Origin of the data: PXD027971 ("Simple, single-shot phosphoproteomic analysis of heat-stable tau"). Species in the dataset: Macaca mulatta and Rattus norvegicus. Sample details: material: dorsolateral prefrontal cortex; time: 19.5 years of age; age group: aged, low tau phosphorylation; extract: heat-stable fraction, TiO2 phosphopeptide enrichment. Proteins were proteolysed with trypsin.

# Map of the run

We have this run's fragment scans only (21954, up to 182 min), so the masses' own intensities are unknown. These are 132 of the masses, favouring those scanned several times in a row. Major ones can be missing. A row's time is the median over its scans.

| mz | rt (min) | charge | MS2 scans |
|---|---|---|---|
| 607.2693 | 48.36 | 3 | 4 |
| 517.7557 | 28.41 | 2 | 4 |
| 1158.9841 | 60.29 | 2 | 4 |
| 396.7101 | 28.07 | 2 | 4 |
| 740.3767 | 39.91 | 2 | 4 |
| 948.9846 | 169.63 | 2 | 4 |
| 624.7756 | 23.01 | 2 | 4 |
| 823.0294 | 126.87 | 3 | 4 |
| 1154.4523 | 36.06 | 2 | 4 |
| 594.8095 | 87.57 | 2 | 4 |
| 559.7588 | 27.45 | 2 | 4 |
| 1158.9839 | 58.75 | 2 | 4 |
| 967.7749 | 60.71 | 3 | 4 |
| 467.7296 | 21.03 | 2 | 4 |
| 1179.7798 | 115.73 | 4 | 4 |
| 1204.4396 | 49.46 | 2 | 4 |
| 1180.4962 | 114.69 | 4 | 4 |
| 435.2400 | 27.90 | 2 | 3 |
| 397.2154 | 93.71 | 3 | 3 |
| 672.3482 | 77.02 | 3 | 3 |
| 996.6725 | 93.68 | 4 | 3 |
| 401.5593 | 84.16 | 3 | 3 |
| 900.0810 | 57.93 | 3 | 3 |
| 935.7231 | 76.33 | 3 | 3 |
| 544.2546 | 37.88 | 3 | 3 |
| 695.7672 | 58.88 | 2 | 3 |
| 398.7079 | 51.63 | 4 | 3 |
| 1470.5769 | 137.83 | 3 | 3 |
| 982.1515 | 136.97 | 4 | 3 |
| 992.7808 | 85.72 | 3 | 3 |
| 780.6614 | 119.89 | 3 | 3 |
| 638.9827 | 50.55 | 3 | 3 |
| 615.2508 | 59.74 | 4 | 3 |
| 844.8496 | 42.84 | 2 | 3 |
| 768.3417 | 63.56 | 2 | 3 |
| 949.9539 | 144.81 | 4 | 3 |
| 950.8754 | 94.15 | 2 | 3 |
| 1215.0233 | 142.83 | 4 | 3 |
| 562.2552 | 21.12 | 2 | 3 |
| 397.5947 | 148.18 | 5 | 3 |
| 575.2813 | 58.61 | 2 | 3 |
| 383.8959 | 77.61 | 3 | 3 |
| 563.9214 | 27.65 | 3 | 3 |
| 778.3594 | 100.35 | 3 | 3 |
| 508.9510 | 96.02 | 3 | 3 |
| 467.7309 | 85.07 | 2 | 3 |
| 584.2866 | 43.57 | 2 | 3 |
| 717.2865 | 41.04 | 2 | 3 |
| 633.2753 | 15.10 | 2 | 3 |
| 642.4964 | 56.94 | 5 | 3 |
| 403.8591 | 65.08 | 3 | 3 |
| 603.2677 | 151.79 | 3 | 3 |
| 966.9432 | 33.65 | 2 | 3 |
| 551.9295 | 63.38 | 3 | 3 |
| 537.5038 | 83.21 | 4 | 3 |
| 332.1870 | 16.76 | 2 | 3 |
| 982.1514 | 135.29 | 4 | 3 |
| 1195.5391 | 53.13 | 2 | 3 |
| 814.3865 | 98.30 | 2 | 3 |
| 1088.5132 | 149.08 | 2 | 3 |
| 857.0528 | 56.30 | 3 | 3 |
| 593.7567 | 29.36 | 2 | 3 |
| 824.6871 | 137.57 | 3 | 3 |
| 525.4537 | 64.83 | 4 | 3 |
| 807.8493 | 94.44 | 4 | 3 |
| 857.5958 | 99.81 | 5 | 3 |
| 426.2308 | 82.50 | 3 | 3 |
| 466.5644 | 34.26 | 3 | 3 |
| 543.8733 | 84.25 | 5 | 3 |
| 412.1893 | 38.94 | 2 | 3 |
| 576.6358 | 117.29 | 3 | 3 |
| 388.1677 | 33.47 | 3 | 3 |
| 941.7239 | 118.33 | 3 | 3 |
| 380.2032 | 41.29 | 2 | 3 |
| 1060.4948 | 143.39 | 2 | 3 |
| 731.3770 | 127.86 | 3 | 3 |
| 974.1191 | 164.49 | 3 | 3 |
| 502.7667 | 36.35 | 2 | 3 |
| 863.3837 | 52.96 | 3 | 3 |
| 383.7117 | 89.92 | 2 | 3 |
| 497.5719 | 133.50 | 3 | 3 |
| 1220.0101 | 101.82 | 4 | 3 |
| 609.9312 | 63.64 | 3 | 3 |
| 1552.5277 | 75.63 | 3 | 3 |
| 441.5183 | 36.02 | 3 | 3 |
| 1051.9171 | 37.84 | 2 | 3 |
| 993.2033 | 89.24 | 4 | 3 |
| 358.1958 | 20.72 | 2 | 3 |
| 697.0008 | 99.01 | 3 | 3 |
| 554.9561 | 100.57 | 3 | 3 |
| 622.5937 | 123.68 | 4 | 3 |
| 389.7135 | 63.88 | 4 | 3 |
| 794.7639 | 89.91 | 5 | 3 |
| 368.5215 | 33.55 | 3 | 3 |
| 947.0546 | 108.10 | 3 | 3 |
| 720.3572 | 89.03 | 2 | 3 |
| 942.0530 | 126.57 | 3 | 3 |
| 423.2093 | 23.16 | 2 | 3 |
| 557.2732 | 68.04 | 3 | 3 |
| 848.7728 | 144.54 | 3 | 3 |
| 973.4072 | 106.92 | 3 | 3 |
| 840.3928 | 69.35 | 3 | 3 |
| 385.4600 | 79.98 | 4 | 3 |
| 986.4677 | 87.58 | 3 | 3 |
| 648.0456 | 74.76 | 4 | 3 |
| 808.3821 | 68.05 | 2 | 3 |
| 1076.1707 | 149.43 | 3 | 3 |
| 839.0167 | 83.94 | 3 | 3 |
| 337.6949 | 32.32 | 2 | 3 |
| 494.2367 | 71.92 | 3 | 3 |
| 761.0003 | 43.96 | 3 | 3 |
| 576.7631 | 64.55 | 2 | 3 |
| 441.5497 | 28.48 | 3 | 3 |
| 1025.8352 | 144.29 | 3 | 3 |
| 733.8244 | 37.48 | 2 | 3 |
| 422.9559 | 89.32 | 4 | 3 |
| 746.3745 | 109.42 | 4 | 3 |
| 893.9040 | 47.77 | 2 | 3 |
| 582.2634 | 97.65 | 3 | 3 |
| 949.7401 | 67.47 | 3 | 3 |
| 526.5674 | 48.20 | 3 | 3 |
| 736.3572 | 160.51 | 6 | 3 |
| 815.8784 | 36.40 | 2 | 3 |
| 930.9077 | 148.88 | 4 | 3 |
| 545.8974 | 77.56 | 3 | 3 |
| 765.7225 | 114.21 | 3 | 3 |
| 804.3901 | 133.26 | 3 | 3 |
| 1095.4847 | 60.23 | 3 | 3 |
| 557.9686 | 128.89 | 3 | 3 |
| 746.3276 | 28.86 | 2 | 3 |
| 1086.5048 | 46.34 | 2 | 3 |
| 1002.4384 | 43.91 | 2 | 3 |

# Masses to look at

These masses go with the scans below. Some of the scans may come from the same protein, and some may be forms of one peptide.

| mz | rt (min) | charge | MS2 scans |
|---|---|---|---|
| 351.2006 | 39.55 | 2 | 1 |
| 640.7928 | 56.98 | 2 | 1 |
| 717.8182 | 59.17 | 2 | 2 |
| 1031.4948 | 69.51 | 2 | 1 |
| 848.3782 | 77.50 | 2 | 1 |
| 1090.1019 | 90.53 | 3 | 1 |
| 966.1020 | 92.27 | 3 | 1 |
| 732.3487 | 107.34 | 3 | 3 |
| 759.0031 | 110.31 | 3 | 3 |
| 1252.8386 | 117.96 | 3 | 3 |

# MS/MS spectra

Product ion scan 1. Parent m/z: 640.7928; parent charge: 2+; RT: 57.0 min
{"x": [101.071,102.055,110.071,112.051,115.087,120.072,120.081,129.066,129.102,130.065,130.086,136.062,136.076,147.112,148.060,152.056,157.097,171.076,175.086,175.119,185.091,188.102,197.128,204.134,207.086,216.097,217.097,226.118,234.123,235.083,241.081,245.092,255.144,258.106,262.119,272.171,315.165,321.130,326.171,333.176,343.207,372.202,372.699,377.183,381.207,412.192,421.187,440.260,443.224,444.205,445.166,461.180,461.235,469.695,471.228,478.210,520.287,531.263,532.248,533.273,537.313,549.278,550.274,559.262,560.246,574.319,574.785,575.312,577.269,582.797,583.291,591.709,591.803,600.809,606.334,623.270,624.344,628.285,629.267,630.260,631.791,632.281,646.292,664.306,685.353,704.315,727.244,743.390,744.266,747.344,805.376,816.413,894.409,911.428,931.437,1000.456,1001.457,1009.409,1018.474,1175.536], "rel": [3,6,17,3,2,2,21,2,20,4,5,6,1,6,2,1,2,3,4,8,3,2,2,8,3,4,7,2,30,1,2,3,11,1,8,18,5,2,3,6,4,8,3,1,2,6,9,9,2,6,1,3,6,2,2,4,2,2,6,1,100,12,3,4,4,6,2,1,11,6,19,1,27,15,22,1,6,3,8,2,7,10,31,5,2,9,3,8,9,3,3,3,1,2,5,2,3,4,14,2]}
Shortlist:
#1 [Gln->pyro-Glu]-QLTNHS[Phospho]PPAPR [high]
Peak assignments:
* 175.119 = y1 +R
* 272.171 = y2 +P
* 343.207 = y3 +A
* 440.260 = y4 +P
* 537.313 = y5 +P
* 704.315 = y6 +S[Phospho]
* 421.187 = y7++ +H
* 478.210 = y8++ +N
* 326.171 = b3 +[Gln->pyro-Glu]-QLT
* 577.269 = b5 +NH
* 744.266 = b6 +S[Phospho]
* 469.695 = b8++ +PP
* 1009.409 = b9 +A
* 255.144 = y2-NH3
* 520.287 = y5-NH3
* 606.334 = y6-H3PO4
* 743.390 = y7-H3PO4
* 372.202 = y7-H3PO4++
* 559.262 = b5-H2O
* 560.246 = b5-NH3
* 646.292 = b6-H3PO4
* 727.244 = b6-NH3
* 461.180 = b8-NH3++
* 911.428 = b9-H3PO4
* 197.128 = a2
* 549.278 = a5
* 591.803 = p-H3PO4++
* 631.791 = p-H2O++
* 632.281 = p-NH3++
* 188.102 = internal TN-CO
* 216.097 = internal TN
* 101.071 = imm(Q)
* 110.071 = imm(H)

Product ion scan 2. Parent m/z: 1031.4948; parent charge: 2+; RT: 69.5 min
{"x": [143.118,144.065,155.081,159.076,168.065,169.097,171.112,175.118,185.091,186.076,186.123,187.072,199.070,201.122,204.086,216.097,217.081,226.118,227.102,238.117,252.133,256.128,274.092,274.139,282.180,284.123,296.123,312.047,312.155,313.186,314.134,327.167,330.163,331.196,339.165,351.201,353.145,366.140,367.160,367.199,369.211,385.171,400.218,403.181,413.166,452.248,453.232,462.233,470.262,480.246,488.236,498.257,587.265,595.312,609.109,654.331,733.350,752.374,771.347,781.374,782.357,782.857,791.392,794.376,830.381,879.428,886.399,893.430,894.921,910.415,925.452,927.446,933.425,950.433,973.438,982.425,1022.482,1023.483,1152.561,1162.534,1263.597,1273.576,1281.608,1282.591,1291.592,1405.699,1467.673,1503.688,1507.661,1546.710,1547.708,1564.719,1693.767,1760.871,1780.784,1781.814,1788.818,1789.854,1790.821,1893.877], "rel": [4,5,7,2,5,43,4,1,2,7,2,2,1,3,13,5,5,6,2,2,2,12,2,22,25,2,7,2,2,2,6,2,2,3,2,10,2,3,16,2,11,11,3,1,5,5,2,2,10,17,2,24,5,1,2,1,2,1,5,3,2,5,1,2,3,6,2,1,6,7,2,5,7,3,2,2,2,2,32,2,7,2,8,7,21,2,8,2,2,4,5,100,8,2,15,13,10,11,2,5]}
Shortlist:
#1 PALSEPGEEPQRPSPSEPGT [high]
Peak assignments:
* 274.139 = y3 +PGT
* 403.181 = y4 +E
* 587.265 = y6 +PS
* 771.347 = y8 +PS
* 927.446 = y9 +R
* 1152.561 = y11 +PQ
* 1281.608 = y12 +E
* 1467.673 = y14 +GE
* 1564.719 = y15 +P
* 782.857 = y15++
* 1693.767 = y16 +E
* 1780.784 = y17 +S
* 1893.877 = y18 +L
* 169.097 = b2 +PA
* 282.180 = b3 +L
* 369.211 = b4 +S
* 498.257 = b5 +E
* 595.312 = b6 +P
* 781.374 = b8 +GE
* 910.415 = b9 +E
* 1788.818 = b17
* 894.921 = b17++
* 159.076 = y2-H2O
* 256.128 = y3-H2O
* 385.171 = y4-H2O
* 1263.597 = y12-H2O
* 1546.710 = y15-H2O
* 1547.708 = y15-NH3
* 351.201 = b4-H2O
* 480.246 = b5-H2O
* 886.399 = b17-NH3++
* 470.262 = a5
* 1022.482 = p-H2O++
* 155.081 = internal PG
* 185.091 = internal PS
* 187.072 = internal GE
* 199.070 = internal SE-H2O
* 201.122 = internal LS
* 217.081 = internal SE
* 226.118 = internal PQ
* 227.102 = internal EP
* 284.123 = internal EPG
* 296.123 = internal SEP-H2O
* 312.155 = internal LSE-H2O
* 314.134 = internal SEP
* 330.163 = internal LSE
* 413.166 = internal EPGE

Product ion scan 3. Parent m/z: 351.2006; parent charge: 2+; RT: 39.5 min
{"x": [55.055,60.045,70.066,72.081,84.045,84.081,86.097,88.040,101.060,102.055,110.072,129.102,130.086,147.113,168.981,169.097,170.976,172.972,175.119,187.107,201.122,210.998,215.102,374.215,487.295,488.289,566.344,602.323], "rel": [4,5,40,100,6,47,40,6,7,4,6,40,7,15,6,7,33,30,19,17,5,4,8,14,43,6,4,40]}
Shortlist: unidentified

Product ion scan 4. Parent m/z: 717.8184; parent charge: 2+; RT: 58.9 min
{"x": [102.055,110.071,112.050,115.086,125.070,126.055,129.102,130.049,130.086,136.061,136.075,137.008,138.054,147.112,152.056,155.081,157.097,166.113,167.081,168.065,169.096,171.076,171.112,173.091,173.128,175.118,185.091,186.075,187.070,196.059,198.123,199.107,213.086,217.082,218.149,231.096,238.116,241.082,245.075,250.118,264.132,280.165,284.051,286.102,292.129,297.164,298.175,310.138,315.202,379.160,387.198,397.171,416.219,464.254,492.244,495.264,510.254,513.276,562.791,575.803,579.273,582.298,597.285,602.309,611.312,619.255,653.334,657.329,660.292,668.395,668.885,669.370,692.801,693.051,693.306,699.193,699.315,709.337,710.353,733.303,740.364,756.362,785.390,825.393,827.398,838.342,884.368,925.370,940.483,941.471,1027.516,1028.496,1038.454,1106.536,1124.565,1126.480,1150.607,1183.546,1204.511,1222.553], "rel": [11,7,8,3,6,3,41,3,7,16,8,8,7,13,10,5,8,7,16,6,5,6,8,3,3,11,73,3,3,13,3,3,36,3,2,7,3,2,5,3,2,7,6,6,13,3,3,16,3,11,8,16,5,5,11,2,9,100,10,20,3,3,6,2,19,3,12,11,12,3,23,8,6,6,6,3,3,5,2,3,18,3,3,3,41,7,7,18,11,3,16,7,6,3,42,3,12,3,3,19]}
Shortlist:
#1 DPPSLSSAS[Phospho]PPGSR [high]
Peak assignments:
* 175.118 = y1 +R
* 416.219 = y4 +PGS
* 513.276 = y5 +P
* 838.342 = y8 +SAS[Phospho]
* 925.370 = y9 +S
* 1038.454 = y10 +L
* 1222.553 = y12 +PS
* 213.086 = b2 +DP
* 310.138 = b3 +P
* 397.171 = b4 +S
* 510.254 = b5 +L
* 597.285 = b6 +S
* 495.264 = y5-H2O
* 582.298 = y6-H3PO4
* 653.334 = y7-H3PO4
* 733.303 = y7-H2O
* 740.364 = y8-H3PO4
* 827.398 = y9-H3PO4
* 940.483 = y10-H3PO4
* 1027.516 = y11-H3PO4
* 1124.565 = y12-H3PO4
* 562.791 = y12-H3PO4++
* 611.312 = y13-H3PO4++
* 292.129 = b3-H2O
* 379.160 = b4-H2O
* 492.244 = b5-H2O
* 579.273 = b6-H2O
* 185.091 = a2
* 155.081 = internal PG
* 280.165 = internal PSL-H2O
* 298.175 = internal PSL

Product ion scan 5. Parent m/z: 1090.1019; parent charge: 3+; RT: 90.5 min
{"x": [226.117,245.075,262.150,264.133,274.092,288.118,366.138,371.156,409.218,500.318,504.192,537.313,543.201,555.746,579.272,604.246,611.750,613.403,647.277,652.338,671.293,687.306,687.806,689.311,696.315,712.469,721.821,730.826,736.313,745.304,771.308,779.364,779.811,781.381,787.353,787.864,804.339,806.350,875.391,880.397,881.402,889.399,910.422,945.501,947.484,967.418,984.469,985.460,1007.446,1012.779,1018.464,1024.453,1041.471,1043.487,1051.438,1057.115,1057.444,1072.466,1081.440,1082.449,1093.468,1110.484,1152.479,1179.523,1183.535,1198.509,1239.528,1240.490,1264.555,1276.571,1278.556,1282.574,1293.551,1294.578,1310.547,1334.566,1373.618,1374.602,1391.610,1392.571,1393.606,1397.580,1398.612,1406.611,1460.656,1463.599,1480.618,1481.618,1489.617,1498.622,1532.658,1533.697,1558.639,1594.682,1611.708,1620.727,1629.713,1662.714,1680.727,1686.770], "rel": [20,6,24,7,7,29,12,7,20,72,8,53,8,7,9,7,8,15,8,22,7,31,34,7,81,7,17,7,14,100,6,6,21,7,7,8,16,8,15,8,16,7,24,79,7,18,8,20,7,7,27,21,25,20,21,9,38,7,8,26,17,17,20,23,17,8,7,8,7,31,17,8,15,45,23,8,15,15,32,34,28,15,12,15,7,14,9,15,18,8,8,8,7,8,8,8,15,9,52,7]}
Shortlist: unknown

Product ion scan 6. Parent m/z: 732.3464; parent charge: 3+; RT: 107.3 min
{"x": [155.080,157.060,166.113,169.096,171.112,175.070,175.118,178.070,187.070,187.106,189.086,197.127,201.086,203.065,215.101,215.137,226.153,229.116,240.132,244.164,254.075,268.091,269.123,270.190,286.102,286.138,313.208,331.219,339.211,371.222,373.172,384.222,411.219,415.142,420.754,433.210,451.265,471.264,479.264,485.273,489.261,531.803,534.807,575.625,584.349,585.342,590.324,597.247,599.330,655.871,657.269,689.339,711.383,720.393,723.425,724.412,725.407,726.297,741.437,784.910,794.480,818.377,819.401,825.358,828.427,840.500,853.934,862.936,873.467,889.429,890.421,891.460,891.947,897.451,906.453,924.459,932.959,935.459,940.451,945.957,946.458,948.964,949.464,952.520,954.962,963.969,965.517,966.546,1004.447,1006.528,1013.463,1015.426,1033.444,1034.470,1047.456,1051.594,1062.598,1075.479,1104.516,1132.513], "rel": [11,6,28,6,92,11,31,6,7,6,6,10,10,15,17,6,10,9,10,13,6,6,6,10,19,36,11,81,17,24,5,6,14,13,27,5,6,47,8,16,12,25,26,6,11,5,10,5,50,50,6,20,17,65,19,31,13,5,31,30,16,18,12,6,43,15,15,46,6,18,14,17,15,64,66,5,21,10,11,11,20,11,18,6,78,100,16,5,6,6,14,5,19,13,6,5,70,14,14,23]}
Shortlist:
#1 AVDSS[Phospho]SEEIEVEVPVVDRR [fairly high]
Peak assignments:
* 175.118 = y1 +R
* 331.219 = y2 +R
* 166.113 = y2++
* 741.437 = y6
* 371.222 = y6++
* 840.500 = y7 +V
* 420.754 = y7++
* 485.273 = y8++ +E
* 534.807 = y9++ +V
* 599.330 = y10++ +E
* 655.871 = y11++ +I
* 720.393 = y12++ +E
* 784.910 = y13++ +E
* 828.427 = y14++ +S
* 171.112 = b2 +AV
* 286.138 = b3 +D
* 373.172 = b4 +S
* 313.208 = y2-H2O
* 723.425 = y6-H2O
* 724.412 = y6-NH3
* 952.520 = y8-NH3
* 1051.594 = y9-NH3
* 590.324 = y10-H2O++
* 711.383 = y12-H2O++
* 862.936 = y15-H3PO4++
* 906.453 = y16-H3PO4++
* 963.969 = y17-H3PO4++
* 1004.447 = y17-NH3++
* 175.070 = internal DS-CO
* 187.106 = internal VD-CO
* 197.127 = internal VP
* 203.065 = internal DS
* 215.101 = internal VD
* 229.116 = internal EV
* 411.219 = internal PVVD

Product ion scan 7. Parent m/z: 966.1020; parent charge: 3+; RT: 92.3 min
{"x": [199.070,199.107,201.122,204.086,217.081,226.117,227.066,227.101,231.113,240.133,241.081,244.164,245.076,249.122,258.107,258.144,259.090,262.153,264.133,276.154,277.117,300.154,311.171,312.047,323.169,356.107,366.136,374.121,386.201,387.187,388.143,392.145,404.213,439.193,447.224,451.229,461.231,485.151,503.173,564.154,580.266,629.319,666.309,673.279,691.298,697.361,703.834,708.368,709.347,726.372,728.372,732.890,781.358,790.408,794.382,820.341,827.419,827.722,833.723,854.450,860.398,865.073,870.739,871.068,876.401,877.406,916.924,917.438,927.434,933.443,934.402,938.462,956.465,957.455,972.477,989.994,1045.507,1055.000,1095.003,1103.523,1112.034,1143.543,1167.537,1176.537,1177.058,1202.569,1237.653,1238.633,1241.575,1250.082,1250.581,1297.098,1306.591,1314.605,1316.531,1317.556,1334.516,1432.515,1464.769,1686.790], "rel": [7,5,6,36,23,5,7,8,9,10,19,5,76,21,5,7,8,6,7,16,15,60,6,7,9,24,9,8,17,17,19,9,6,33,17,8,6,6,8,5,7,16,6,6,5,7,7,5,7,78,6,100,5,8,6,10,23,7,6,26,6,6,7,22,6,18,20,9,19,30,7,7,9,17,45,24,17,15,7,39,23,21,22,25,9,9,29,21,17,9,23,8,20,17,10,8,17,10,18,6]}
Shortlist:
#1 GIEFEDES[Phospho]SDKDARPALETPPQQEK [low]
#2 GIEFEDESS[Phospho]DKDARPALETPPQQEK [low]
Peak assignments, taking the likeliest candidate:
* 276.154 = y2 +EK
* 404.213 = y3 +Q
* 629.319 = y5 +PQ
* 726.372 = y6 +P
* 827.419 = y7 +T
* 956.465 = y8 +E
* 1237.653 = y11 +PAL
* 1464.769 = y13 +AR
* 732.890 = y13++
* 790.408 = y14++ +D
* 854.450 = y15++ +K
* 1103.523 = y19++
* 300.154 = b3 +GIE
* 447.224 = b4 +F
* 691.298 = b6 +ED
* 820.341 = b7 +E
* 1432.515 = b12
* 258.144 = y2-H2O
* 386.201 = y3-H2O
* 387.187 = y3-NH3
* 708.368 = y6-H2O
* 709.347 = y6-NH3
* 938.462 = y8-H2O
* 989.994 = y18-H3PO4++
* 1095.003 = y19-NH3++
* 1112.034 = y20-H3PO4++
* 1176.537 = y21-H3PO4++
* 1250.082 = y22-H3PO4++
* 1314.605 = y23-H3PO4++
* 673.279 = b6-H2O
* 1334.516 = b12-H3PO4
* 933.443 = p-H3PO4+++
* 199.107 = internal TP
* 217.081 = internal ED-CO
* 226.117 = internal PQ
* 227.066 = internal ED-H2O
* 245.076 = internal ED
* 249.122 = internal EF-CO
* 258.107 = internal QE
* 277.117 = internal EF
* 323.169 = internal PPQ
* 356.107 = internal EDE-H2O
* 374.121 = internal EDE
* 392.145 = internal FED
* 451.229 = internal PPQQ
* 1250.581 = y22-H3PO4++ M+1

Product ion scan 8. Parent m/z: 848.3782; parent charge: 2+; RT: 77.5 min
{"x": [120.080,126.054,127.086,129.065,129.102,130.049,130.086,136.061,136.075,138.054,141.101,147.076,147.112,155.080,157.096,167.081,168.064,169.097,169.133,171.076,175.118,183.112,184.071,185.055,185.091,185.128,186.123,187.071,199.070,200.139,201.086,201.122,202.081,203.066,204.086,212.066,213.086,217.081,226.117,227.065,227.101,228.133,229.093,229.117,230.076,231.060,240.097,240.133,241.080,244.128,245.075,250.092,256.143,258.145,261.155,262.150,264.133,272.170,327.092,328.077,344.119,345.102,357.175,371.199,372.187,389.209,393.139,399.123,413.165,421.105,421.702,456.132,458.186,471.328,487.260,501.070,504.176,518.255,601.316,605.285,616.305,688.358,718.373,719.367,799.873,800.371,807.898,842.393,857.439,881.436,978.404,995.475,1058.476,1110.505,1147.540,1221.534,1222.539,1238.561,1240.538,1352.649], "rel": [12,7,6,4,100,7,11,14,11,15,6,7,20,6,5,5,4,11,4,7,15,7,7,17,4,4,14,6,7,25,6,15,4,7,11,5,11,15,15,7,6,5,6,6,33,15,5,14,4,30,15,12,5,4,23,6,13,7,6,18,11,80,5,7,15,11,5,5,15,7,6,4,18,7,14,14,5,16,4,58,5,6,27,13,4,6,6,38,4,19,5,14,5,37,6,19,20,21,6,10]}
Shortlist:
#1 N[Deamidated]NDLQDNYLSEQNK [low]
#2 NN[Deamidated]DLQDNYLSEQNK [low]
Peak assignments, taking the likeliest candidate:
* 147.112 = y1 +K
* 261.155 = y2 +N
* 389.209 = y3 +Q
* 518.255 = y4 +E
* 605.285 = y5 +S
* 718.373 = y6 +L
* 881.436 = y7 +Y
* 995.475 = y8 +N
* 1110.505 = y9 +D
* 1238.561 = y10 +Q
* 230.076 = b2 +N[Deamidated]N
* 345.102 = b3 +D
* 458.186 = b4 +L
* 129.102 = y1-H2O
* 130.086 = y1-NH3
* 244.128 = y2-NH3
* 371.199 = y3-H2O
* 372.187 = y3-NH3
* 1221.534 = y10-NH3
* 212.066 = b2-H2O
* 327.092 = b3-H2O
* 328.077 = b3-NH3
* 202.081 = a2
* 357.175 = internal DLQ
* 393.139 = internal DNY
* 136.075 = imm(Y)
* 1222.539 = y10-NH3 M+1

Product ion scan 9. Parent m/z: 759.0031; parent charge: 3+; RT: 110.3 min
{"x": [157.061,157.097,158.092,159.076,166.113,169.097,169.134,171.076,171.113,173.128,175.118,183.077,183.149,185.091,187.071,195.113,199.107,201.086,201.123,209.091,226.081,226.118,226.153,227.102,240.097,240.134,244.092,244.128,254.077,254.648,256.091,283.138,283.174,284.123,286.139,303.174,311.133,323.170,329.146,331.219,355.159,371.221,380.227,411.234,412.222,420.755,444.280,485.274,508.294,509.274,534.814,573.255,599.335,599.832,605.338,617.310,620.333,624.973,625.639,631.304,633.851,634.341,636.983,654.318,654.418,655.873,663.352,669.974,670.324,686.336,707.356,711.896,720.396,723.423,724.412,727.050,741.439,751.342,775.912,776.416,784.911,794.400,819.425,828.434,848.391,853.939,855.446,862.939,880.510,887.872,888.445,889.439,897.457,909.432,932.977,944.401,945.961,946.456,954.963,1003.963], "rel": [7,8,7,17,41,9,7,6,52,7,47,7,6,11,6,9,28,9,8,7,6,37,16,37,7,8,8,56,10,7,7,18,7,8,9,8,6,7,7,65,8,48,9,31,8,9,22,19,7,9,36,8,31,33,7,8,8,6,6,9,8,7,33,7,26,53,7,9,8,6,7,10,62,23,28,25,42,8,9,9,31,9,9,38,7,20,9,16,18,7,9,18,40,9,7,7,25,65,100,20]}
Relative to scan 6, this peptide measures about 79.97 Da heavier. Shared peaks include scan 6's y7++, y8++, y9++, y10++, y11++, y12++, y13++ and y14++.
Shortlist:
#1 AVDS[Phospho]S[Phospho]SEEIEVEVPVVDRR [medium]
#2 AVDS[Phospho]SS[Phospho]EEIEVEVPVVDRR [very low]
Peak assignments, taking the likeliest candidate:
* 175.118 = y1 +R
* 331.219 = y2 +R
* 166.113 = y2++
* 741.439 = y6
* 371.221 = y6++
* 420.755 = y7++ +V
* 485.274 = y8++ +E
* 534.814 = y9++ +V
* 599.335 = y10++ +E
* 655.873 = y11++ +I
* 720.396 = y12++ +E
* 784.911 = y13++ +E
* 828.434 = y14++ +S
* 171.113 = b2 +AV
* 286.139 = b3 +D
* 158.092 = y1-NH3
* 723.423 = y6-H2O
* 724.412 = y6-NH3
* 775.912 = y13-H2O++
* 819.425 = y14-H2O++
* 862.939 = y15-H3PO4++
* 1003.963 = y17-H3PO4++
* 355.159 = b4-H3PO4
* 599.832 = y10++ M+1
* 776.416 = y13-H2O++ M+1

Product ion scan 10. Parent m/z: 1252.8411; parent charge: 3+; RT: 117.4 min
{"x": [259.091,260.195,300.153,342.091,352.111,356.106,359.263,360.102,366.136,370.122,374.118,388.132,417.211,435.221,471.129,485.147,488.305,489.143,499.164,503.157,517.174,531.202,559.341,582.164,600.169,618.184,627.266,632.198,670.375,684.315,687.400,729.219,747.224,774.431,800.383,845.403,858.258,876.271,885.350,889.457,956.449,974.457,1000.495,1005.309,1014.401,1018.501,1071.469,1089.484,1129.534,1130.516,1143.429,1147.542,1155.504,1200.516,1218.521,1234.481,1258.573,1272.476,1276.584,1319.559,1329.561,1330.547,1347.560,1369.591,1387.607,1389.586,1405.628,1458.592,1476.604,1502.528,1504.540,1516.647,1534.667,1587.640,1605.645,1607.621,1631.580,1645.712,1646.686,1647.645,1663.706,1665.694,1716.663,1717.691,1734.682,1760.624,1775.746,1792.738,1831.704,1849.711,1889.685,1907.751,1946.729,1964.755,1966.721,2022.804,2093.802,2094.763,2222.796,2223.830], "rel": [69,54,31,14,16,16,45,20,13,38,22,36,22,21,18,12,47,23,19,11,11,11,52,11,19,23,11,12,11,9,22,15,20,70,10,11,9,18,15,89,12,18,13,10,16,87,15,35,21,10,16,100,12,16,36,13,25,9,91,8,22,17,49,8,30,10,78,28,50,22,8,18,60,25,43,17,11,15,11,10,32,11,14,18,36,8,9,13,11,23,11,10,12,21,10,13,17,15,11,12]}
Shortlist:
#1 ELGYPREEDEEEEEDDEEEEEEEDSQAEVLK [high]
Peak assignments:
* 260.195 = y2 +LK
* 359.263 = y3 +V
* 488.305 = y4 +E
* 559.341 = y5 +A
* 687.400 = y6 +Q
* 774.431 = y7 +S
* 889.457 = y8 +D
* 1018.501 = y9 +E
* 1147.542 = y10 +E
* 1276.584 = y11 +E
* 1405.628 = y12 +E
* 1534.667 = y13 +E
* 1663.706 = y14 +E
* 1792.738 = y15 +E
* 2022.804 = y17 +DD
* 1647.645 = y27++
* 300.153 = b3 +ELG
* 845.403 = b7
* 974.457 = b8 +E
* 1089.484 = b9 +D
* 1218.521 = b10 +E
* 1347.560 = b11 +E
* 1476.604 = b12 +E
* 1605.645 = b13 +E
* 1734.682 = b14 +E
* 1849.711 = b15 +D
* 1964.755 = b16 +D
* 2093.802 = b17 +E
* 670.375 = y6-NH3
* 1000.495 = y9-H2O
* 1129.534 = y10-H2O
* 1130.516 = y10-NH3
* 1258.573 = y11-H2O
* 1387.607 = y12-H2O
* 1516.647 = y13-H2O
* 1645.712 = y14-H2O
* 1646.686 = y14-NH3
* 956.449 = b8-H2O
* 1071.469 = b9-H2O
* 1200.516 = b10-H2O
* 1329.561 = b11-H2O
* 1330.547 = b11-NH3
* 1458.592 = b12-H2O
* 1587.640 = b13-H2O
* 1716.663 = b14-H2O
* 1831.704 = b15-H2O
* 1946.729 = b16-H2O
* 1319.559 = a11
* 259.091 = internal EE
* 342.091 = internal EDD-H2O
* 356.106 = internal EED-H2O
* 360.102 = internal EDD
* 370.122 = internal EEE-H2O
* 374.118 = internal EED
* 388.132 = internal EEE
* 489.143 = internal EEDD
* 503.157 = internal EEDE
* 517.174 = internal EEEE
* 627.266 = internal PREED

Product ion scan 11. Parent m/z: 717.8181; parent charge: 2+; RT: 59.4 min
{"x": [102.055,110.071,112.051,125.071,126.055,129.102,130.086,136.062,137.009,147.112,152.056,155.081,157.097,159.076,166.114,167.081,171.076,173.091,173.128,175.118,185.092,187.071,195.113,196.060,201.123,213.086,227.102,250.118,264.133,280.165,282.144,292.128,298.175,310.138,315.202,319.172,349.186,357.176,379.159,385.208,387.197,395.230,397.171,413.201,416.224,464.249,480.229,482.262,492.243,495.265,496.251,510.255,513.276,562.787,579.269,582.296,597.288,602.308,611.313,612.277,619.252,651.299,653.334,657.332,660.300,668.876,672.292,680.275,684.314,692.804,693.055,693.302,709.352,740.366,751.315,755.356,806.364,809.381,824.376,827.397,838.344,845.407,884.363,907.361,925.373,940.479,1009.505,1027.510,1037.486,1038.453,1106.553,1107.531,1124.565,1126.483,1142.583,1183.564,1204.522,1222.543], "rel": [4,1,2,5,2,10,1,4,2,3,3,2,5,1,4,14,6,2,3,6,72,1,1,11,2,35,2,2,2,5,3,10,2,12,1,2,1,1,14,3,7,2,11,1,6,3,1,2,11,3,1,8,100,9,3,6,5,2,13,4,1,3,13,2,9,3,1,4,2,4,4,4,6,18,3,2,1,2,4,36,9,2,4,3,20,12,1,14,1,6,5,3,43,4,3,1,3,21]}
The same precursor as scan 4. Shared peaks include that scan's b6, y1, y4, y5, y8, y9, y10 and y12.
Shortlist:
#1 DPPSLSSAS[Phospho]PPGSR [high]
Peak assignments:
* 175.118 = y1 +R
* 319.172 = y3 +GS
* 416.224 = y4 +P
* 513.276 = y5 +P
* 680.275 = y6 +S[Phospho]
* 751.315 = y7 +A
* 838.344 = y8 +S
* 925.373 = y9 +S
* 1038.453 = y10 +L
* 1222.543 = y12 +PS
* 660.300 = y13++ +P
* 213.086 = b2 +DP
* 310.138 = b3 +P
* 397.171 = b4 +S
* 510.255 = b5 +L
* 597.288 = b6 +S
* 684.314 = b7 +S
* 755.356 = b8 +A
* 495.265 = y5-H2O
* 496.251 = y5-NH3
* 582.296 = y6-H3PO4
* 653.334 = y7-H3PO4
* 740.366 = y8-H3PO4
* 827.397 = y9-H3PO4
* 907.361 = y9-H2O
* 940.479 = y10-H3PO4
* 1027.510 = y11-H3PO4
* 1124.565 = y12-H3PO4
* 1204.522 = y12-H2O
* 562.787 = y12-H3PO4++
* 611.313 = y13-H3PO4++
* 651.299 = y13-H2O++
* 292.128 = b3-H2O
* 379.159 = b4-H2O
* 492.243 = b5-H2O
* 824.376 = b9-H3PO4
* 185.092 = a2
* 282.144 = a3
* 482.262 = a5
* 155.081 = internal PG
* 159.076 = internal SA
* 173.128 = internal SL-CO
* 195.113 = internal PP
* 201.123 = internal SL
* 280.165 = internal PSL-H2O
* 298.175 = internal PSL
* 385.208 = internal PSLS
* 395.230 = internal PPSL

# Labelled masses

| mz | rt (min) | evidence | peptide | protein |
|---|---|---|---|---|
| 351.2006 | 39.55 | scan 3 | unknown | - |
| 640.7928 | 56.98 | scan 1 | [Gln->pyro-Glu]-QLTNHS[Phospho]PPAPR | RIMS1 |
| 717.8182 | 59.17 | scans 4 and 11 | DPPSLSSAS[Phospho]PPGSR | RAB11FIP5 |
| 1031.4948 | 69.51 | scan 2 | PALSEPGEEPQRPSPSEPGT | PPP1R1B |
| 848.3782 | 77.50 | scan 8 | N[Deamidated]NDLQDNYLSEQNK (site uncertain) | LUZP1 |
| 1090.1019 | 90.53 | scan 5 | unknown | - |
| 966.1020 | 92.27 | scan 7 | GIEFEDES[Phospho]SDKDARPALETPPQQEK (site uncertain) | FAM169A |
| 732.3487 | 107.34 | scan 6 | AVDSS[Phospho]SEEIEVEVPVVDRR | FAM169A |
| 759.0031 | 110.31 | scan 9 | AVDS[Phospho]S[Phospho]SEEIEVEVPVVDRR (site uncertain) | FAM169A |
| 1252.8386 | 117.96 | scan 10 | ELGYPREEDEEEEEDDEEEEEEEDSQAEVLK | PPP1R1B |

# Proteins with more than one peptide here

- Scans 2 and 10: 2 peptides of Protein phosphatase 1 regulatory subunit 1B (PPP1R1B, F7CTZ0). These scans cover residues 113-143 and 206-225 of its 225 residues.
- Scans 6, 7 and 9: 2 peptides of Family with sequence similarity 169 member A (FAM169A, G7MUR4). These scans cover residues 391-415 and 632-650 of its 670 residues.